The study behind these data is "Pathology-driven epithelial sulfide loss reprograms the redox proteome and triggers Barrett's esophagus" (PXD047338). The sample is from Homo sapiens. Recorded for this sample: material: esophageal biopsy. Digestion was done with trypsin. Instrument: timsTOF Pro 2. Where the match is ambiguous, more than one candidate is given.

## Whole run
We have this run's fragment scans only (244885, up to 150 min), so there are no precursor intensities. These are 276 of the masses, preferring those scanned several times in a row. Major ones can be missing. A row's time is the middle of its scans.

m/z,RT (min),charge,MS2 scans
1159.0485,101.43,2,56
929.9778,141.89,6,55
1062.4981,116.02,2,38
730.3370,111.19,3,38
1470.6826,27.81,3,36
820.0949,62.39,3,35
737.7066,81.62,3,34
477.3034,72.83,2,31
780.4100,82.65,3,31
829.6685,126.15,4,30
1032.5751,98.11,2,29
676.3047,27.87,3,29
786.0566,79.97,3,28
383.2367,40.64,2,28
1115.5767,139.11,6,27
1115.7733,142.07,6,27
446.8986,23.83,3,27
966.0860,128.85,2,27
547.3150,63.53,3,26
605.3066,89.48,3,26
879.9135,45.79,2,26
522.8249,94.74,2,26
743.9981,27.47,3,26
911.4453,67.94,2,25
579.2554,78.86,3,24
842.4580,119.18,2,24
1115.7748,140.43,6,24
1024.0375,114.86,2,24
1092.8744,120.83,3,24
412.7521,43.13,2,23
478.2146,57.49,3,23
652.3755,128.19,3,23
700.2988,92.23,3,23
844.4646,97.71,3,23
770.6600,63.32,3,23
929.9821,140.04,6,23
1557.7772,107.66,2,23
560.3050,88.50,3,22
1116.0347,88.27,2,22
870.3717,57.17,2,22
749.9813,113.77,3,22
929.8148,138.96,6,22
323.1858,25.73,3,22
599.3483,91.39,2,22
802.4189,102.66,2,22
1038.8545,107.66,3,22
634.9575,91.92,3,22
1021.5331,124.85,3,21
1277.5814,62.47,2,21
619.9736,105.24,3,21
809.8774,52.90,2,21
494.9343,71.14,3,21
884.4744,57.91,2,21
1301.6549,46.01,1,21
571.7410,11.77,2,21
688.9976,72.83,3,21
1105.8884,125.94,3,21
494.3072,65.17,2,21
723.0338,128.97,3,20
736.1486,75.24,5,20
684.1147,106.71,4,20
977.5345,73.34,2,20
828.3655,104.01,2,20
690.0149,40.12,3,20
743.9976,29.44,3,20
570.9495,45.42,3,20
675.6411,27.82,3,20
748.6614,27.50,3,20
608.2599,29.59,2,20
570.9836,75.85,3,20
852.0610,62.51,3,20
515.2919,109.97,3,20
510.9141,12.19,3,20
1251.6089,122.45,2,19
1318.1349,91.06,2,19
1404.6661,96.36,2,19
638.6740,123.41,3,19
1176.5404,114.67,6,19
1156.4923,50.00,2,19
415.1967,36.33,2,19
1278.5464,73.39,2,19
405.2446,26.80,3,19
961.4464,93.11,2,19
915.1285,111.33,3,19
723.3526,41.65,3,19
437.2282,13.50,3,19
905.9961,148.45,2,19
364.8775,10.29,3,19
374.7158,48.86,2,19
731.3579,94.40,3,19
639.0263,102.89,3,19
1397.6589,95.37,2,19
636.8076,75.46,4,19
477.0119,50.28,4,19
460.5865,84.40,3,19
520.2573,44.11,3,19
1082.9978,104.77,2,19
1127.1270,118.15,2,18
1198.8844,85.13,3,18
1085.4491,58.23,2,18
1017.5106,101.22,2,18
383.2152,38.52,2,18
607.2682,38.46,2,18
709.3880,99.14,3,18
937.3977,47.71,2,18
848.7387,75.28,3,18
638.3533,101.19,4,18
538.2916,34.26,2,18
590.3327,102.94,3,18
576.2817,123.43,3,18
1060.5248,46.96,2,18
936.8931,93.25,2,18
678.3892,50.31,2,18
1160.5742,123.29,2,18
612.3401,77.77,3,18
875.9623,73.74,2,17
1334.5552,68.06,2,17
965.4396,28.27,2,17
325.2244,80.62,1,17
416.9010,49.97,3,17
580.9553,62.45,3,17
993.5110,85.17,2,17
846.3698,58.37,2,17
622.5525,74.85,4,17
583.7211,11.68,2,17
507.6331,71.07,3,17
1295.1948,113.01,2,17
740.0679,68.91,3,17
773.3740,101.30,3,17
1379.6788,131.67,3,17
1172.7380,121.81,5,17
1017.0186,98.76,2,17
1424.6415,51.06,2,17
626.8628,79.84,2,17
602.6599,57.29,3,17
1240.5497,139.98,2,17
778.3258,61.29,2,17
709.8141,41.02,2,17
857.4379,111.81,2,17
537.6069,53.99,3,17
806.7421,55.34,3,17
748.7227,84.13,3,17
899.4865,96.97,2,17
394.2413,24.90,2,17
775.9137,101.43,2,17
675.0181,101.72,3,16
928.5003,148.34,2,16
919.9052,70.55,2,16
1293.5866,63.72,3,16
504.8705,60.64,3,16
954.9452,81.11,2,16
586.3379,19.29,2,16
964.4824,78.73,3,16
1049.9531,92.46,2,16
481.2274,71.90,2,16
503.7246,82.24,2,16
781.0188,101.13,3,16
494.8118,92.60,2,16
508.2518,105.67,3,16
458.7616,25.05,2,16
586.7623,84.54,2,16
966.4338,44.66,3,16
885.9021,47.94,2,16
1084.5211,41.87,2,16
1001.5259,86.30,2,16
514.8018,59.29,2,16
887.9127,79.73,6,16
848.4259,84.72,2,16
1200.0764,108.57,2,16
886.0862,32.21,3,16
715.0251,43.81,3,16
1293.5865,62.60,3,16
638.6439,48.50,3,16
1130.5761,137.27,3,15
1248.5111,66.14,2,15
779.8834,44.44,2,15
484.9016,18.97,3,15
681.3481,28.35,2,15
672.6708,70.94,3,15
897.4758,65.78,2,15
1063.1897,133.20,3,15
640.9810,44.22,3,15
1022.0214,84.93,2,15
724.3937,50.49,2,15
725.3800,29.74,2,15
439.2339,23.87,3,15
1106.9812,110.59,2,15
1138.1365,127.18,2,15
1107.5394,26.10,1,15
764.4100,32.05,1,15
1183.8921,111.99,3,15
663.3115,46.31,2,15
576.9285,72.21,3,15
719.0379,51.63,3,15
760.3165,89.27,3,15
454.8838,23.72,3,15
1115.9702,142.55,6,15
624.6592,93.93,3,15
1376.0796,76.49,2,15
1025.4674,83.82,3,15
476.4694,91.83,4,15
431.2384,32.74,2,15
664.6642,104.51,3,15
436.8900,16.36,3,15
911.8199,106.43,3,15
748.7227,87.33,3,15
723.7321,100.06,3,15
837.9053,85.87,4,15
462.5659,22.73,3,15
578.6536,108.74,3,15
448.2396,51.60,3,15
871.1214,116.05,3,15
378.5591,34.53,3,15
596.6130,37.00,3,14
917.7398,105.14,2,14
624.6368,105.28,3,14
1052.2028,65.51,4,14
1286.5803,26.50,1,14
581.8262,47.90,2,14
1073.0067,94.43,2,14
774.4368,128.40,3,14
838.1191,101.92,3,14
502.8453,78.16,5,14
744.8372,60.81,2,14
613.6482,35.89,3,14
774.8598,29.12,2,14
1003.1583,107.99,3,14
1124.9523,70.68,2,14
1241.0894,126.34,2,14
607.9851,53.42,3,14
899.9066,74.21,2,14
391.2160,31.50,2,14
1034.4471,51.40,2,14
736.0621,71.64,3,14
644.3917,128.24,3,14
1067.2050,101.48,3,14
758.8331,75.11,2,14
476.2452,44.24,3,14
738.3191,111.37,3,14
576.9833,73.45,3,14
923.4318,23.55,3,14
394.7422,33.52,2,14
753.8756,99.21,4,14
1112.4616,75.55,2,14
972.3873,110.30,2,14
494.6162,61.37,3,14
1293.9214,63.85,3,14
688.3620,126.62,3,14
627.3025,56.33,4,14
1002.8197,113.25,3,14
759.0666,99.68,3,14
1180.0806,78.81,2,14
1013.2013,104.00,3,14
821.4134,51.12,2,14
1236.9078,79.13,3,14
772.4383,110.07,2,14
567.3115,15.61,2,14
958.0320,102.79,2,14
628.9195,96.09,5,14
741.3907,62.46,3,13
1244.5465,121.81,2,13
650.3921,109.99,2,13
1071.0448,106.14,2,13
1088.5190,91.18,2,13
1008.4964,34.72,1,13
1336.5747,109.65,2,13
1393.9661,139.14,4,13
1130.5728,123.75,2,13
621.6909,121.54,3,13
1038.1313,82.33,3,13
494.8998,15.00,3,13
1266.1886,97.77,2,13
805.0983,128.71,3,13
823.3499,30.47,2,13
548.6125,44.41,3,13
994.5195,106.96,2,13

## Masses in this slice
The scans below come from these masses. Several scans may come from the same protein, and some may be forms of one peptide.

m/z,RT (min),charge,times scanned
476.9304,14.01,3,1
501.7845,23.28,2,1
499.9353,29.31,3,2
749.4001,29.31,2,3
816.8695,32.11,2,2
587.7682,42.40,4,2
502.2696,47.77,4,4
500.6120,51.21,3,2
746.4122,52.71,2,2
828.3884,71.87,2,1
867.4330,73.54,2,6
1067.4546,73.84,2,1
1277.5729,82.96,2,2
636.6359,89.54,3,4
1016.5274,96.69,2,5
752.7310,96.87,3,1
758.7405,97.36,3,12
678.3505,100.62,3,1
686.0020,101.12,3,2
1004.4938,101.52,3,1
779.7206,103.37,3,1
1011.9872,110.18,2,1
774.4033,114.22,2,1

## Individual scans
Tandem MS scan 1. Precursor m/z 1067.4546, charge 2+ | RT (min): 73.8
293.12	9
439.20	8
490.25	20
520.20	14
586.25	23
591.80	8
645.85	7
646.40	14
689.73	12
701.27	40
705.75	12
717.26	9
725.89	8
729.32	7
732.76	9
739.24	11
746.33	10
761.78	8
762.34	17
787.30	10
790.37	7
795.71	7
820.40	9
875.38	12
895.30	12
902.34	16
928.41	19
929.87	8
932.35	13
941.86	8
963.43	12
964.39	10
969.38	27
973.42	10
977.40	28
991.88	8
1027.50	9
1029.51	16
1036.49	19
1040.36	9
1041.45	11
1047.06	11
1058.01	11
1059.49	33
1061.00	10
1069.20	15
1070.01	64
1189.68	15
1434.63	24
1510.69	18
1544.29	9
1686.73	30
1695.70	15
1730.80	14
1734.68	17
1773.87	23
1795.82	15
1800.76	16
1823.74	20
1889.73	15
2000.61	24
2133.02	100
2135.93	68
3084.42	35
Explained peaks:
  293.12 y2-H2O
  586.25 y4
  701.27 y5
  762.34 b7
  928.41 y7
  1695.70 b15
  1823.74 b16
Peptide: LM(+15.99)GSLDENSDQQVDFQEY
Assignment confidence: 70%
Competing matches: something unlisted (confidence 30%)
Source protein: Protein S100-A2 (S100A2, P29034), if the peptide is right

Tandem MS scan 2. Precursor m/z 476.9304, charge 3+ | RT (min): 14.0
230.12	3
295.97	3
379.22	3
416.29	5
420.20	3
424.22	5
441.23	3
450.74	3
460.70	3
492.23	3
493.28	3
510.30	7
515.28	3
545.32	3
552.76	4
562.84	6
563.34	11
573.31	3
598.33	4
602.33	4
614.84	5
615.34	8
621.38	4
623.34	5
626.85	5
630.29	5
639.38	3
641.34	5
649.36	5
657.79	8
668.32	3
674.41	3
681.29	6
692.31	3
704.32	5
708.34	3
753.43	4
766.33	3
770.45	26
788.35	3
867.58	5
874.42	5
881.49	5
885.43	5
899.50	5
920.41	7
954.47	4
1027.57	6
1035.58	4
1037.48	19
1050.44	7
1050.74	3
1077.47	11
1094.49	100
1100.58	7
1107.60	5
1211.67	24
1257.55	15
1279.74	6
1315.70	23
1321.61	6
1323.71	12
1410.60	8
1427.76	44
Explained peaks:
  515.28 b5
  573.31 b10++
  614.84 y10++
  621.38 y5-H2O
  639.38 y5
  649.36 y11-H2O++
  1100.58 y9
  1211.67 y10-NH3
  1315.70 y11
Peptide: LSKGEM(+15.99)KELLHK
Assignment confidence: 90%
Source protein: Protein S100-A2 (S100A2, P29034)

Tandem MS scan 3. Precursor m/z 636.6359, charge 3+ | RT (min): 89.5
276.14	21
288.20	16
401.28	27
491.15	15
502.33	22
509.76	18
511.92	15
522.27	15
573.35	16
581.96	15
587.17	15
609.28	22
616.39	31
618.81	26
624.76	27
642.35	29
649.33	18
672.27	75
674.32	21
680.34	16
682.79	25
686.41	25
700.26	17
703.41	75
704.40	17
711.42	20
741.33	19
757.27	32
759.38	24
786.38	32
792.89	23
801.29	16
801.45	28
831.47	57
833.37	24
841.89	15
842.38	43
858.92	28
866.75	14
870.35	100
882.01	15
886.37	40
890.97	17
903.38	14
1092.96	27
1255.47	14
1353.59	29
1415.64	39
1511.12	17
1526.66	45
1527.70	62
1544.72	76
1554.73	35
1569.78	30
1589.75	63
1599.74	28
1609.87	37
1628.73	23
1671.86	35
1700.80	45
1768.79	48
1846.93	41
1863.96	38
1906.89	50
Explained peaks:
  276.14 b2
  288.20 y2
  401.28 y3
  502.33 y4
  587.17 b5
  616.39 y5
  700.26 b6
  703.41 y6
  801.29 b7
  831.47 y7
Peptide: FQDGDLTLYQSNTILR + an aluminium ion in place of three protons (+23.958 Da) (site open)
Assignment confidence: 90%
Source protein: Glutathione S-transferase P (GSTP1, P09211)

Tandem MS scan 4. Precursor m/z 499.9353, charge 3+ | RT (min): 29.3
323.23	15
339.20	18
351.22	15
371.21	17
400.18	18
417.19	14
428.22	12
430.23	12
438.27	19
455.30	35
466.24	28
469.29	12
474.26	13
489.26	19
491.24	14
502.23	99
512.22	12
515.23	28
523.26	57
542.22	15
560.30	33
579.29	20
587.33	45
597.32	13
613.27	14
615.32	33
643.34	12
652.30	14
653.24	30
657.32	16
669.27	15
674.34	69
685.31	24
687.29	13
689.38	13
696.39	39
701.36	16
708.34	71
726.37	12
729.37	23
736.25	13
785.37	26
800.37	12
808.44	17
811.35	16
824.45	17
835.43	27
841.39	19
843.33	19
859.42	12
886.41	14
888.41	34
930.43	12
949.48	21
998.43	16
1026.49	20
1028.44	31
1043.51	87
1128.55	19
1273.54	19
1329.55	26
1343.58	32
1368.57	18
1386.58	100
Explained peaks:
  339.20 b3-NH3
  400.18 int. NADV
  438.27 b4-NH3
  455.30 b4
  489.26 y4
  560.30 y5
  657.32 y6-NH3
  674.34 y6
  696.39 b7
  785.37 y7-NH3
  824.45 b8
  841.39 y8-H2O
  859.42 y8
  1026.49 y10-NH3
  1043.51 y10
Peptide: NLKVPSGQNADVQK
Assignment confidence: 90%
Source protein: N-alpha-acetyltransferase 50 (NAA50, Q9GZZ1)

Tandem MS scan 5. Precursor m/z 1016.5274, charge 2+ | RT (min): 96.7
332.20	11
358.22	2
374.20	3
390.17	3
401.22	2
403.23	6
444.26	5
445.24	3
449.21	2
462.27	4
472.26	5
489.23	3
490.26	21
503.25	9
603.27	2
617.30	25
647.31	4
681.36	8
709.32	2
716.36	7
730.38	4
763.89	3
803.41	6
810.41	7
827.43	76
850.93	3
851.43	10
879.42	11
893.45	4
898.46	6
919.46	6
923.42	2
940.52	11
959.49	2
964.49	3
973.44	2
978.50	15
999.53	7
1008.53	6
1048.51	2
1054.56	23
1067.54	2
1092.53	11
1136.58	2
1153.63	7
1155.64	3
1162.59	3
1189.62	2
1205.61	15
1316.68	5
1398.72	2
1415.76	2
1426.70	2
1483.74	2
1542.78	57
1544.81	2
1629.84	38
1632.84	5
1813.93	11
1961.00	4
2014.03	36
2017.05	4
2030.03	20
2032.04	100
Explained peaks:
  332.20 b3
  403.23 b4
  462.27 a5
  472.26 b5-H2O
  489.23 int. PEYV
  490.26 b5
  503.25 y5
  617.30 y6
  716.36 b7
  730.38 y7
  810.41 y8-NH3
  827.43 y8
  850.93 y16++
  879.42 b8
  898.46 y17-H2O++
  940.52 y9
  978.50 b9
  1054.56 y10
  1092.53 b10
  1153.63 y11
  1205.61 b11
  1316.68 y12
  1398.72 b13-NH3
  1415.76 b13
  1542.78 y14
  1813.93 y17
  1961.00 y18
  2032.04 precursor
Peptide: AFLASPEYVNLPINGNGKQ
Assignment confidence: 99%
Source protein: Glutathione S-transferase P (GSTP1, P09211)

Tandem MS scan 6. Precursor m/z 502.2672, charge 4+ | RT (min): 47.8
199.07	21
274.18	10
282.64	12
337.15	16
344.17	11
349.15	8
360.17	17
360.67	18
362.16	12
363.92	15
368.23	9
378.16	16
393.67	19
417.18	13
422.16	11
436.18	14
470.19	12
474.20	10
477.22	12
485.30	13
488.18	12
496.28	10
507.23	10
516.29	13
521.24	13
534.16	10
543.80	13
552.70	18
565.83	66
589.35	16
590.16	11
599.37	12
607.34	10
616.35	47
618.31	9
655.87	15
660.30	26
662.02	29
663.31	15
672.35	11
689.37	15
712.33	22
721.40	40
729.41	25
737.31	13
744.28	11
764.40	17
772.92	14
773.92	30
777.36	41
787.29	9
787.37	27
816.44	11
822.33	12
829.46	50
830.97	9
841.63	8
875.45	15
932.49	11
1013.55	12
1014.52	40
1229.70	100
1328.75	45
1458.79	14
Explained peaks:
  349.15 b3
  516.29 y8++
  655.87 y11-H2O++
  660.30 b6-H2O
  672.35 y5-NH3
  689.37 y5
  729.41 y12++
  764.40 y13-NH3++
  772.92 y13++
  777.36 b7
  787.37 y6-NH3
  829.46 y14++
  932.49 y7
  1013.55 y8-H2O
  1014.52 y8-NH3
  1229.70 y10
  1328.75 y11
Peptide: YGQISEVVVVKDRETQR
Assignment confidence: 99%
Source protein: Cold-inducible RNA-binding protein (CIRBP, Q14011)

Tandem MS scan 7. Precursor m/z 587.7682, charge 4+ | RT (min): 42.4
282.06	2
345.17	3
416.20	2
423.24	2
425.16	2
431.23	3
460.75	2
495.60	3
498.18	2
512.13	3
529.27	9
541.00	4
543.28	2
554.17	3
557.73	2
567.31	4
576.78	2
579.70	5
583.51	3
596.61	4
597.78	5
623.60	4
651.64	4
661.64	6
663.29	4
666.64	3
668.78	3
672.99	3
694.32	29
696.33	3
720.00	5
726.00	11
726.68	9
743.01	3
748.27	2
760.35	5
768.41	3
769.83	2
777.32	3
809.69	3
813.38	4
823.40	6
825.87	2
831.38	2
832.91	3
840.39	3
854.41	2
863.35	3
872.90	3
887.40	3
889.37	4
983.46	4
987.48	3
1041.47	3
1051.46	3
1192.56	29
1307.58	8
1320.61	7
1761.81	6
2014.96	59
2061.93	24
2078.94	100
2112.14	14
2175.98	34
Explained peaks:
  583.51 precursor-NH3++++
  623.60 y15+++
  663.29 y5
  726.00 y18+++
  760.35 y6
  889.37 y7
  1041.47 b10
  1192.56 y9
  1307.58 y10
  2014.96 y17-CH4SO
  2061.93 y17-NH3
  2078.94 y17
  2175.98 y18
Peptide: DGPPLRGSNM(+15.99)DFREPTEEER
Assignment confidence: 90%
Source protein: Eukaryotic translation initiation factor 4H (EIF4H, Q15056)

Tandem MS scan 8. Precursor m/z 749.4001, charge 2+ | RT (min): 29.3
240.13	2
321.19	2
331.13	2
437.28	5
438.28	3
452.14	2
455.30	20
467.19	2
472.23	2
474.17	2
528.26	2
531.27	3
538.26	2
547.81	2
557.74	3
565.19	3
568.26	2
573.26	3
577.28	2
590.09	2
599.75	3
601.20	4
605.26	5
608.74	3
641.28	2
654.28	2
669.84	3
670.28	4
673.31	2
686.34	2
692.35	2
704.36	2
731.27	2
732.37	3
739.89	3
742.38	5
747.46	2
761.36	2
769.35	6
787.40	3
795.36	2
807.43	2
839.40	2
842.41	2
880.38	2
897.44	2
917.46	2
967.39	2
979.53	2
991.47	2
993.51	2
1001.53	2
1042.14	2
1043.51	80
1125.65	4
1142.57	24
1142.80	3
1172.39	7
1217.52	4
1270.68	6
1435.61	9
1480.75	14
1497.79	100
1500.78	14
Explained peaks:
  437.28 b4-H2O
  455.30 b4
  472.23 y4-NH3
  807.43 b8-NH3
  842.41 y8-NH3
  1043.51 y10
  1142.57 y11
  1270.68 y12
  1497.79 precursor
Peptide: NLKVPSGQNADVQK
Assignment confidence: 60%
Competing matches: something unlisted (confidence 40%)
Source protein: N-alpha-acetyltransferase 50 (NAA50, Q9GZZ1), if the peptide is right

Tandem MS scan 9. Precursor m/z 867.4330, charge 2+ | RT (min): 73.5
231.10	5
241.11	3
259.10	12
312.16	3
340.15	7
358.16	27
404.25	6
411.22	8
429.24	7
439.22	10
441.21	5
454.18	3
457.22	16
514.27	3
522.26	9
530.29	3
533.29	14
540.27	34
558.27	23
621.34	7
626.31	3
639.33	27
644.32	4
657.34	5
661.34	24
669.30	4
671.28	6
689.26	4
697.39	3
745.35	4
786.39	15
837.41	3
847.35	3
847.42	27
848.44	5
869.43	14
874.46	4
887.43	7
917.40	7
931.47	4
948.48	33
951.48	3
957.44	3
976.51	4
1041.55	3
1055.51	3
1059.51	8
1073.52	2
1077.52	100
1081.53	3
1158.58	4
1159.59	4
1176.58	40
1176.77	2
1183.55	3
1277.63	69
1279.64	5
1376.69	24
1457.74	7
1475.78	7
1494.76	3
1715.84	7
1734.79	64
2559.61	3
Explained peaks:
  231.10 a2
  340.15 b3-H2O
  358.16 b3
  404.25 y4
  439.22 b4-H2O
  457.22 b4
  533.29 y5
  540.27 b5-H2O
  558.27 b5
  639.33 y11++
  644.32 y6-NH3
  657.34 b6
  661.34 y6
  786.39 b7
  847.42 y7
  869.43 b8-H2O
  887.43 b8
  931.47 y8-NH3
  948.48 y8
  1055.51 b9-H2O
  1059.51 y9-H2O
  1073.52 b9
  1077.52 y9
  1158.58 y10-H2O
  1159.59 y10-H2O iso1
  1176.58 y10
  1183.55 b10-H2O
  1277.63 y11
  1376.69 y12
  1457.74 y13-H2O
  1475.78 y13
Peptide: EEVVTVETWQEGSLK
Assignment confidence: 99%
Source protein: Glutathione S-transferase P (GSTP1, P09211)

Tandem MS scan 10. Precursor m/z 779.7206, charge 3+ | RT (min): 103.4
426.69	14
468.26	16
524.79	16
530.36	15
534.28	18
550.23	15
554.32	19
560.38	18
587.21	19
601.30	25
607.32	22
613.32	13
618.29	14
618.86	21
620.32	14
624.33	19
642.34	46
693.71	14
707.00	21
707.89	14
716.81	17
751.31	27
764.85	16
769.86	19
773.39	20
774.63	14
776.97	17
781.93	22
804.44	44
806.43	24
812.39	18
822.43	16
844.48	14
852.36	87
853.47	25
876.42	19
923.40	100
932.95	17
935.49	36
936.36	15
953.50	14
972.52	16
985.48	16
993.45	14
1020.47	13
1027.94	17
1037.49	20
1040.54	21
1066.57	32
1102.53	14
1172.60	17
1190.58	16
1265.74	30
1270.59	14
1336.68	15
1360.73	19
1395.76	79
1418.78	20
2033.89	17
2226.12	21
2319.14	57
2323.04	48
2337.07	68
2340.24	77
Explained peaks:
  426.69 y6++
  468.26 b9-H2O++
  524.79 b10-H2O++
  607.32 b11++
  642.34 b12-NH3++
  751.31 y5
  773.39 precursor-H2O+++
  852.36 y6
  923.40 y7
  935.49 b9-H2O
  953.50 b9
  1066.57 b10
  1270.59 y10
  1395.76 b13-H2O
Peptide: QVEGKNPVTIFSLATNEM(+15.99)WR with an M+1 precursor
Assignment confidence: 30%
Competing matches: something unlisted (confidence 70%)
Source protein: Single-stranded DNA-binding protein, mitochondrial (SSBP1, Q04837), if the peptide is right

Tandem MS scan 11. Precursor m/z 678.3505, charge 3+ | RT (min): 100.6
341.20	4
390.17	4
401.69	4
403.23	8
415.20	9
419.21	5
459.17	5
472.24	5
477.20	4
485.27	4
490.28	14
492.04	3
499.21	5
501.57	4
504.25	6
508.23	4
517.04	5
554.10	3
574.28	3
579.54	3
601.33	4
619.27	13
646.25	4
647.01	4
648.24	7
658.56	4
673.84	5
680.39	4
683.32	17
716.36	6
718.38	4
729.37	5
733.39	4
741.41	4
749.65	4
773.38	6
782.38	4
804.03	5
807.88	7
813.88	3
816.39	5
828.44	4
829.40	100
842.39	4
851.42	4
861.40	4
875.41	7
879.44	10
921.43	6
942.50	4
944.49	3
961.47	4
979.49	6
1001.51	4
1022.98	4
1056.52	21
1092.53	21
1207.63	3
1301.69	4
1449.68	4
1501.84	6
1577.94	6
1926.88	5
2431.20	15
Explained peaks:
  403.23 b4
  504.25 y5
  716.36 b7
  851.42 y16++
  861.40 b8-H2O
  879.44 b8
  1092.53 b10
Peptide: AFLASPEYVNLPINGN(+0.98)GKQ
Assignment confidence: 45%
Competing matches: AFLASPEYVNLPINGNGKQ(+0.98) (confidence 10%); something unlisted (confidence 45%)
Source protein: Glutathione S-transferase P (GSTP1, P09211), if the peptide is right

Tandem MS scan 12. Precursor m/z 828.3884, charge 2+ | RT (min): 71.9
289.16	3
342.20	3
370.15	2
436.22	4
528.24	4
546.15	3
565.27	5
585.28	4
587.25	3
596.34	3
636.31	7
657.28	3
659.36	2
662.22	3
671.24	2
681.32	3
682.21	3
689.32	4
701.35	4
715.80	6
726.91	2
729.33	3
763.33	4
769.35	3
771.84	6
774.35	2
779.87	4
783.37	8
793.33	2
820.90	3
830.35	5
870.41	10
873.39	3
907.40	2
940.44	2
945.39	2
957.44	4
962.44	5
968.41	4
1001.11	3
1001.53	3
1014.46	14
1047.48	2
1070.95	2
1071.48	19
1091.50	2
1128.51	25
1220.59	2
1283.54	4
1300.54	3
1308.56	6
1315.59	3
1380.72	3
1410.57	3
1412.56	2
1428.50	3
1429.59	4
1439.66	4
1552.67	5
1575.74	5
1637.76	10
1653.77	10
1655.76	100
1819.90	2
Explained peaks:
  289.16 y3
  342.20 b3
  565.27 y5
  585.28 b6
  636.31 y6
  681.32 b8-H2O
  763.33 y16-NH3++
  771.84 y16++
  783.37 y7
  870.41 y8
  873.39 b10
  957.44 y9
  1014.46 y10
  1071.48 y11
  1091.50 b12
  1128.51 y12
  1412.56 y15-NH3
  1429.59 y15
  1655.76 precursor
Peptide: LLDGEGGGSSFAEFGGR
Assignment confidence: 99%
Source protein: Keratin, type I cytoskeletal 24 (KRT24, Q2M2I5) (or a close relative), a common contaminant

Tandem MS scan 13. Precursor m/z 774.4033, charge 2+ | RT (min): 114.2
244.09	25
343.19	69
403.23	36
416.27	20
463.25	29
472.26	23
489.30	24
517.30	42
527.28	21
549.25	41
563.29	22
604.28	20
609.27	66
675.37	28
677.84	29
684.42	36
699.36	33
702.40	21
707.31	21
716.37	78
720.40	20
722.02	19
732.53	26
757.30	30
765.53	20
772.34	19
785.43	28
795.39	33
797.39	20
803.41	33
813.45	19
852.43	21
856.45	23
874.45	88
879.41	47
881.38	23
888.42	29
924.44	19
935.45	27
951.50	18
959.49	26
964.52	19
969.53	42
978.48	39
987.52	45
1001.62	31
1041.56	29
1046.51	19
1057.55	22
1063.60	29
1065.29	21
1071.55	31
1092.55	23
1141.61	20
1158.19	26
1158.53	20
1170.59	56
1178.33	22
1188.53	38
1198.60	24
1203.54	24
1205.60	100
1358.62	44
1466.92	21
Relative to scan 5, this peptide measures about 484.25 Da lighter. Recurring here: that scan's b4, b7, b8, b9, b10 and b11.
Explained peaks:
  343.19 y3
  403.23 b4
  472.26 b5-H2O
  716.37 b7
  879.41 b8
  978.48 b9
  1092.55 b10
  1198.60 y11-H2O
  1205.60 b11
Peptide: AFLASPEYVNLPIN
Assignment confidence: 70%
Competing matches: something unlisted (confidence 30%)
Source protein: Glutathione S-transferase P (GSTP1, P09211), if the peptide is right

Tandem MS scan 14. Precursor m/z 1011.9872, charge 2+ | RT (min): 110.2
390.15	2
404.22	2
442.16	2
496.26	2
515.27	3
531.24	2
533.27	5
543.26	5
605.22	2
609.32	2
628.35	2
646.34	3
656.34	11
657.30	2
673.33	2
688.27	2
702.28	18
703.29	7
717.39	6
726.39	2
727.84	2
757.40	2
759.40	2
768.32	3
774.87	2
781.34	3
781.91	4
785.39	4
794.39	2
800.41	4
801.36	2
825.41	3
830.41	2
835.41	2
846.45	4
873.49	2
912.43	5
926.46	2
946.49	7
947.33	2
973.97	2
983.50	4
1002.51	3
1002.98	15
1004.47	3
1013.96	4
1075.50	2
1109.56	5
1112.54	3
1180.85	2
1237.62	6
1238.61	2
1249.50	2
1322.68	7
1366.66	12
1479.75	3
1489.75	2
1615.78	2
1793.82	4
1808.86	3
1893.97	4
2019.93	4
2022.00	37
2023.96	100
Explained peaks:
  404.22 y4
  533.27 y5
  543.26 b4
  628.35 y6-H2O
  646.34 y6
  656.34 b5
  717.39 y7
  785.39 b6
  946.49 y9
  1002.51 precursor-H2O++
  1002.98 precursor-NH3++
  1109.56 y10
  1237.62 y11
  1366.66 y12
  1479.75 y13
  1489.75 b12
  2022.00 precursor
Peptide: IDQWLEQYTQAIETAGR with an M+1 precursor
Assignment confidence: 90%
Source protein: Lymphocyte-specific protein 1 (LSP1, P33241)

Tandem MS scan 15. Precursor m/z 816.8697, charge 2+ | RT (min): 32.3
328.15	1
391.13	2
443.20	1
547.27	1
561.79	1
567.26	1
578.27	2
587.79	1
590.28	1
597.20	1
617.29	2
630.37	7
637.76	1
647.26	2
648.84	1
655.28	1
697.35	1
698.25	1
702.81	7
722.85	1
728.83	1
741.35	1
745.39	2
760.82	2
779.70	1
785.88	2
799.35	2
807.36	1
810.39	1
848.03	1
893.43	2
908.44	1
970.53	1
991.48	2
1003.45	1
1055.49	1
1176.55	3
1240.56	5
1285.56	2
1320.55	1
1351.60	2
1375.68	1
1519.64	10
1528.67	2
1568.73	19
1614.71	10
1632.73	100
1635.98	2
Explained peaks:
  630.37 y5
  702.81 y11++
  745.39 y6
  1055.49 y8
  1519.64 y12
  1632.73 precursor
Peptide: IDYGEYM(+15.99)DKNNVR
Assignment confidence: 90%
Source protein: Single-stranded DNA-binding protein, mitochondrial (SSBP1, Q04837)

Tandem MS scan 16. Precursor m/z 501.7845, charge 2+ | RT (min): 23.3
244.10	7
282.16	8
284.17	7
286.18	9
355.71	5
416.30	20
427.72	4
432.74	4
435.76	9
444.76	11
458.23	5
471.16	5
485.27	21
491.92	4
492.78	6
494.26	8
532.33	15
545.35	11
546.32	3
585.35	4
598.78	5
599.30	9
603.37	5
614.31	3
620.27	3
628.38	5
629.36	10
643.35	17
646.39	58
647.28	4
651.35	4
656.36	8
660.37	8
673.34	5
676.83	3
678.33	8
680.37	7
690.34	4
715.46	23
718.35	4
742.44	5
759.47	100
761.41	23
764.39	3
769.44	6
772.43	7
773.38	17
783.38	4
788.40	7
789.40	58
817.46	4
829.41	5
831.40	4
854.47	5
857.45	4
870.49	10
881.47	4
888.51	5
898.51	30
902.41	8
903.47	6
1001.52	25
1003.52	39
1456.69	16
Explained peaks:
  286.18 y2-NH3
  416.30 y3
  435.76 y7-H2O++
  444.76 y7++
  458.23 b4
  492.78 precursor-H2O++
  545.35 y4
  628.38 y5-H2O
  629.36 y5-NH3
  646.39 y5
  742.44 y6-NH3
  759.47 y6
  870.49 y7-H2O
  888.51 y7
Peptide: NEITELKR
Assignment confidence: 90%
Competing matches: NELTELKR (confidence 5%)
Source protein: Keratin, type I cytoskeletal 24 (KRT24, Q2M2I5) (or a close relative), a common contaminant

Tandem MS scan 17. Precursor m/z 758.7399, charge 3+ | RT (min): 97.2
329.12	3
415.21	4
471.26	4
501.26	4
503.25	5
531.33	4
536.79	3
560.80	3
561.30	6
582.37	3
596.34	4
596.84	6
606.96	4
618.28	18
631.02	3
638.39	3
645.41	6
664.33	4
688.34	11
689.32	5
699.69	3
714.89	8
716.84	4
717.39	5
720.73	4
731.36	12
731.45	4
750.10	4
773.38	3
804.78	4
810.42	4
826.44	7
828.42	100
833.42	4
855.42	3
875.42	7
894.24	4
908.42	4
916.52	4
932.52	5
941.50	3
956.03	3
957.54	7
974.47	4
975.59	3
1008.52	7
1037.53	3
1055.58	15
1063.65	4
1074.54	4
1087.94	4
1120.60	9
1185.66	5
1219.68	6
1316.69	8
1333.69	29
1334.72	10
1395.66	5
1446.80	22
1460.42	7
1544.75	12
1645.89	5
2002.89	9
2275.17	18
Explained peaks:
  471.26 y9++
  503.25 y5
  560.80 b10++
  618.28 y6
  714.89 b13-H2O++
  731.36 y7
  731.45 b7
  828.42 y8
  941.50 y9
  957.54 b9
  1008.52 y19-NH3++
  1055.58 b20-H2O++
  1120.60 b10
  1219.68 b11
  1316.69 b12-NH3
  1333.69 b12
  1446.80 b13
Peptide: LKAFLASPEYVNLPIN(+0.98)GNGKQ
Assignment confidence: 80%
Competing matches: LKAFLASPEYVNLPINGN(+0.98)GKQ (confidence 5%); something unlisted (confidence 15%)
Source protein: Glutathione S-transferase P (GSTP1, P09211)

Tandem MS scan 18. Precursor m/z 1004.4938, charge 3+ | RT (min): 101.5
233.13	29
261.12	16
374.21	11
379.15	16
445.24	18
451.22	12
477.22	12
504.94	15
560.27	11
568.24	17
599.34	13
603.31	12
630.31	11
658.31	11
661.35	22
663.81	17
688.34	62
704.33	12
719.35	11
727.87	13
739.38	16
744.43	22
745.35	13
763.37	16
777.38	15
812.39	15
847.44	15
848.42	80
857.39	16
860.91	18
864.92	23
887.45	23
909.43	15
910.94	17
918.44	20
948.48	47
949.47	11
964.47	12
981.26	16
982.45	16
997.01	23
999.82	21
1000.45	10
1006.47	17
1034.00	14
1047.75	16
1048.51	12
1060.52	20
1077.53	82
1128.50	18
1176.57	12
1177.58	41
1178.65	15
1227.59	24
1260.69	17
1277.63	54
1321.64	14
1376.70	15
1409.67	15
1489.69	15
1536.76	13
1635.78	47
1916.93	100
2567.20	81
Compared with scan 9, the neutral mass is about 1277.61 Da heavier. Recurring here: that scan's y6, y7, y8, y9, y10, y11 and y12. Shifted by that mass: that scan's b3 to 1635.78 (b14 here).
Explained peaks:
  374.21 b3
  445.24 b4
  560.27 b5
  630.31 y11-H2O++
  661.35 y6
  688.34 b6
  704.33 b12++
  745.35 b7
  847.44 y7
  909.43 b16-H2O++
  918.44 b16++
  948.48 y8
  1077.53 y9
  1176.57 y10
  1277.63 y11
  1376.70 y12
  1635.78 b14
  1916.93 b17-H2O
  2567.20 y22
Peptide: M(+15.99)LLADQGQSW(+3.99)KEEVVTVETWQEGSLK
Assignment confidence: 80%
Competing matches: something unlisted (confidence 20%)
Source protein: Glutathione S-transferase P (GSTP1, P09211), if the peptide is right

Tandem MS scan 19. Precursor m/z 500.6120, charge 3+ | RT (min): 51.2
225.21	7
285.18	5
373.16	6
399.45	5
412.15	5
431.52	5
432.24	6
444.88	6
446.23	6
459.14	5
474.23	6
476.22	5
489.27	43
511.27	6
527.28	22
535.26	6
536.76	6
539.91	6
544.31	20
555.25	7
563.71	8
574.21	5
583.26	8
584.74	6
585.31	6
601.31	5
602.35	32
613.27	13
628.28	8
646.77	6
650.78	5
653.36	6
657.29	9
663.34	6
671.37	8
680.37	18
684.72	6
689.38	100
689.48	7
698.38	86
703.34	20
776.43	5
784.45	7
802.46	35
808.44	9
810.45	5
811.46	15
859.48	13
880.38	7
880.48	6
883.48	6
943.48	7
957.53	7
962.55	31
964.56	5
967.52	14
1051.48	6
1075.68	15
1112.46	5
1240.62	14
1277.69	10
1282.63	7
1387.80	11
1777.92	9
Explained peaks:
  489.27 y5
  527.28 b5-NH3
  544.31 b5
  602.35 y6
  671.37 y7-H2O
  680.37 b7-H2O
  689.38 y7
  698.38 b7
  784.45 y8-H2O
  802.46 y8
  811.46 b8
  859.48 y9
  880.48 b9-H2O
Peptide: IKSTNPGISIGDVAK
Assignment confidence: 90%
Source protein: High mobility group protein B3 (HMGB3, O15347)

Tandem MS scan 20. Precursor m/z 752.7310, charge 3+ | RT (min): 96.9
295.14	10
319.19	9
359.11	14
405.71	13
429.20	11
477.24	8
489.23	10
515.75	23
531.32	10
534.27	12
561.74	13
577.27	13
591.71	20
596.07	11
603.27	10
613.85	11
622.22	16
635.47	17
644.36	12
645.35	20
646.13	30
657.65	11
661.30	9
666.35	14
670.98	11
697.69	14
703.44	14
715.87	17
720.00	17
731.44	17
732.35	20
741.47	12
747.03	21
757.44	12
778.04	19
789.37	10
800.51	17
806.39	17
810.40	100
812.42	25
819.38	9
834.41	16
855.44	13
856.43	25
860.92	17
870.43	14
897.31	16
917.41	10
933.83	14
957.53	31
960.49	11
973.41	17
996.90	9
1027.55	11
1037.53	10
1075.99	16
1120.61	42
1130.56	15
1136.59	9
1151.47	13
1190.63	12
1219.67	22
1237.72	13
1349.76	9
Explained peaks:
  405.71 y8++
  489.23 int. PEYV
  731.44 b7
  810.40 y8
  957.53 b9
  1037.53 y10
  1120.61 b10
  1136.59 y11
  1219.67 b11
Peptide: LKAFLASPEYVNLPINGN(-17.03)GKQ
Assignment confidence: 20%
Competing matches: LKAFLASPEYVNLPIN(-17.03)GNGKQ (confidence 15%); something unlisted (confidence 65%)
Source protein: Glutathione S-transferase P (GSTP1, P09211), if the peptide is right

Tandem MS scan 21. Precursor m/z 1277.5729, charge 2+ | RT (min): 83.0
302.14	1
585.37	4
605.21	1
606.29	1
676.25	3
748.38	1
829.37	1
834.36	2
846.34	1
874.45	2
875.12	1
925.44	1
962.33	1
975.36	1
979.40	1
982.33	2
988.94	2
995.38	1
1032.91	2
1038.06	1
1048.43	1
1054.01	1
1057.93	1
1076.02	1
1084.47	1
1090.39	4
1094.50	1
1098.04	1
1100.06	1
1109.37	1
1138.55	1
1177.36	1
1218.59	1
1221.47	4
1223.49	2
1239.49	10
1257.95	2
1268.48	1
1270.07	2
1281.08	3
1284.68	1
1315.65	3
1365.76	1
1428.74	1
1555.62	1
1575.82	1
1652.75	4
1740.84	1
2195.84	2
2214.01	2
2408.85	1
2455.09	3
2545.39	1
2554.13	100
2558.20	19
Explained peaks:
  585.37 y5
  605.21 b6
  676.25 b7
  874.45 y8
  1218.59 y12
  1221.47 b12-H2O
  1239.49 b12
  1315.65 y13
  1428.74 y14
  1575.82 y15
  2554.13 precursor
Peptide: SSEDDAASESFLPSEGASSDPVTLR
Assignment confidence: 90%
Source protein: E3 ubiquitin-protein ligase AMFR (AMFR, Q9UKV5)

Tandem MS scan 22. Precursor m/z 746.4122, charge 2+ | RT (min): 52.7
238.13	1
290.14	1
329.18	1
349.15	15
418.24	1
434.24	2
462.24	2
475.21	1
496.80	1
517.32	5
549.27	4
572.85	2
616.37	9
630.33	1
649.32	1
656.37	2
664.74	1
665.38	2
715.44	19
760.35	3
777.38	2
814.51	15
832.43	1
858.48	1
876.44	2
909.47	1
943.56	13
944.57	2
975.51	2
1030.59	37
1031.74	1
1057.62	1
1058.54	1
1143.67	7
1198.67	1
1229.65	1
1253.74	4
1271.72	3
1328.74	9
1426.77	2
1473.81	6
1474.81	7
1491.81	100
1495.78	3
Relative to scan 6, the neutral mass is about 514.23 Da lighter. Shared peaks include that scan's b3 and b7. Shifted by that mass: that scan's y11 to 814.51 (y7 here).
Explained peaks:
  290.14 y2
  329.18 int. QIS
  349.15 b3
  418.24 y3
  434.24 a4
  462.24 b4
  517.32 y4
  549.27 b5
  616.37 y5
  656.37 y12-NH3++
  715.44 y6
  760.35 b7-NH3
  777.38 b7
  814.51 y7
  876.44 b8
  943.56 y8
  975.51 b9
  1030.59 y9
  1143.67 y10
  1253.74 y11-H2O
  1271.72 y11
  1328.74 y12
  1491.81 precursor
Peptide: YGQISEVVVVKDR
Assignment confidence: 99%
Source protein: Cold-inducible RNA-binding protein (CIRBP, Q14011)

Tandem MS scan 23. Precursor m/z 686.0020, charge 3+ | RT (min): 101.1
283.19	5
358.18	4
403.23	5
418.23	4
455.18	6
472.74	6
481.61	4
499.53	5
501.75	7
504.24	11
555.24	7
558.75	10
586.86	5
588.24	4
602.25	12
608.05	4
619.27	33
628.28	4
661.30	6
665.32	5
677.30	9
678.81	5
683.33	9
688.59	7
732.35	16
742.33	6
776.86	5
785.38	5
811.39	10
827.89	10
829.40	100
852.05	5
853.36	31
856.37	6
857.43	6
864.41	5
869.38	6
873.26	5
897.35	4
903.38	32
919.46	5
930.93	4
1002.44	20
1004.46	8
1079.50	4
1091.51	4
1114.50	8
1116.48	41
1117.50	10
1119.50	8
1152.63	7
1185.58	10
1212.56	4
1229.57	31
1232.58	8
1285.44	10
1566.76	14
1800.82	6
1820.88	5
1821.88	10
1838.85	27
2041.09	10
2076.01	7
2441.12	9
Explained peaks:
  403.23 b4
  903.38 b8
  919.46 y17++
  1002.44 b9
  1116.48 b10
  1212.56 b11-NH3
  1229.57 b11
  1566.76 y14
  1820.88 y17-NH3
  1821.88 y17-NH3 iso1
Peptide: AFLASPEYVNLPINGNGKQ + an aluminium ion in place of three protons (+23.958 Da) (site open)
Assignment confidence: 40%
Competing matches: something unlisted (confidence 60%)
Source protein: Glutathione S-transferase P (GSTP1, P09211), if the peptide is right

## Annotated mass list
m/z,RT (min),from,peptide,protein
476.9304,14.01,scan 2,LSKGEM(+15.99)KELLHK,S100A2
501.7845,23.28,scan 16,NEITELKR,"KRT24 (or a close relative), a contaminant"
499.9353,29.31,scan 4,NLKVPSGQNADVQK,NAA50
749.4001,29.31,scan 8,NLKVPSGQNADVQK (uncertain),"NAA50, if the peptide is right"
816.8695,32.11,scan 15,IDYGEYM(+15.99)DKNNVR,SSBP1
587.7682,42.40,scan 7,DGPPLRGSNM(+15.99)DFREPTEEER,EIF4H
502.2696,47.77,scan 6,YGQISEVVVVKDRETQR,CIRBP
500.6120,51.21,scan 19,IKSTNPGISIGDVAK,HMGB3
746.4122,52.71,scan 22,YGQISEVVVVKDR,CIRBP
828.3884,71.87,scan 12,LLDGEGGGSSFAEFGGR,"KRT24 (or a close relative), a contaminant"
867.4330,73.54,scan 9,EEVVTVETWQEGSLK,GSTP1
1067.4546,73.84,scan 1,LM(+15.99)GSLDENSDQQVDFQEY (uncertain),"S100A2, if the peptide is right"
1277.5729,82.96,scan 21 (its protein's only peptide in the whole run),SSEDDAASESFLPSEGASSDPVTLR,AMFR (rests on one peptide)
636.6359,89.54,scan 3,"FQDGDLTLYQSNTILR and an aluminium ion in place of three protons (+23.958 Da), position not fixed by the fragments",GSTP1
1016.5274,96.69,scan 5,AFLASPEYVNLPINGNGKQ,GSTP1
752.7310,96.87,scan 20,LKAFLASPEYVNLPINGN(-17.03)GKQ (only a guess),"GSTP1, if the peptide is right"
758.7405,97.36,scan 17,LKAFLASPEYVNLPIN(+0.98)GNGKQ (site uncertain),GSTP1
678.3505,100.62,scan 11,AFLASPEYVNLPINGN(+0.98)GKQ (only a guess),"GSTP1, if the peptide is right"
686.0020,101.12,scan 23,AFLASPEYVNLPINGNGKQ with an aluminium ion in place of three protons (+23.958 Da) (unlocalised) (only a guess),"GSTP1, if the peptide is right"
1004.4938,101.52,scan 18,M(+15.99)LLADQGQSW(+3.99)KEEVVTVETWQEGSLK (uncertain),"GSTP1, if the peptide is right"
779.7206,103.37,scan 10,QVEGKNPVTIFSLATNEM(+15.99)WR with an M+1 precursor (only a guess),"SSBP1, if the peptide is right"
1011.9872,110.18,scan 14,IDQWLEQYTQAIETAGR with an M+1 precursor,LSP1
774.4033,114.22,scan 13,AFLASPEYVNLPIN (uncertain),"GSTP1, if the peptide is right"

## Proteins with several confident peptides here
- Scans 3, 5, 9 and 17: 4 peptides of Glutathione S-transferase P (GSTP1, P09211). These scans cover residues 31-45, 56-71 and 190-210 of its 210 residues. Scans 11, 13, 18, 20 and 23 may belong here too.
- Scans 6 and 22: 2 peptides of Cold-inducible RNA-binding protein (CIRBP, Q14011). These scans cover residues 29-45 of its 172 residues.
- Scans 12 and 16: 2 peptides of Keratin, type I cytoskeletal 24 (KRT24, Q2M2I5), a common contaminant. These scans cover residues 359-366 and 448-464 of its 525 residues. 1 of the peptides could also come from a close relative.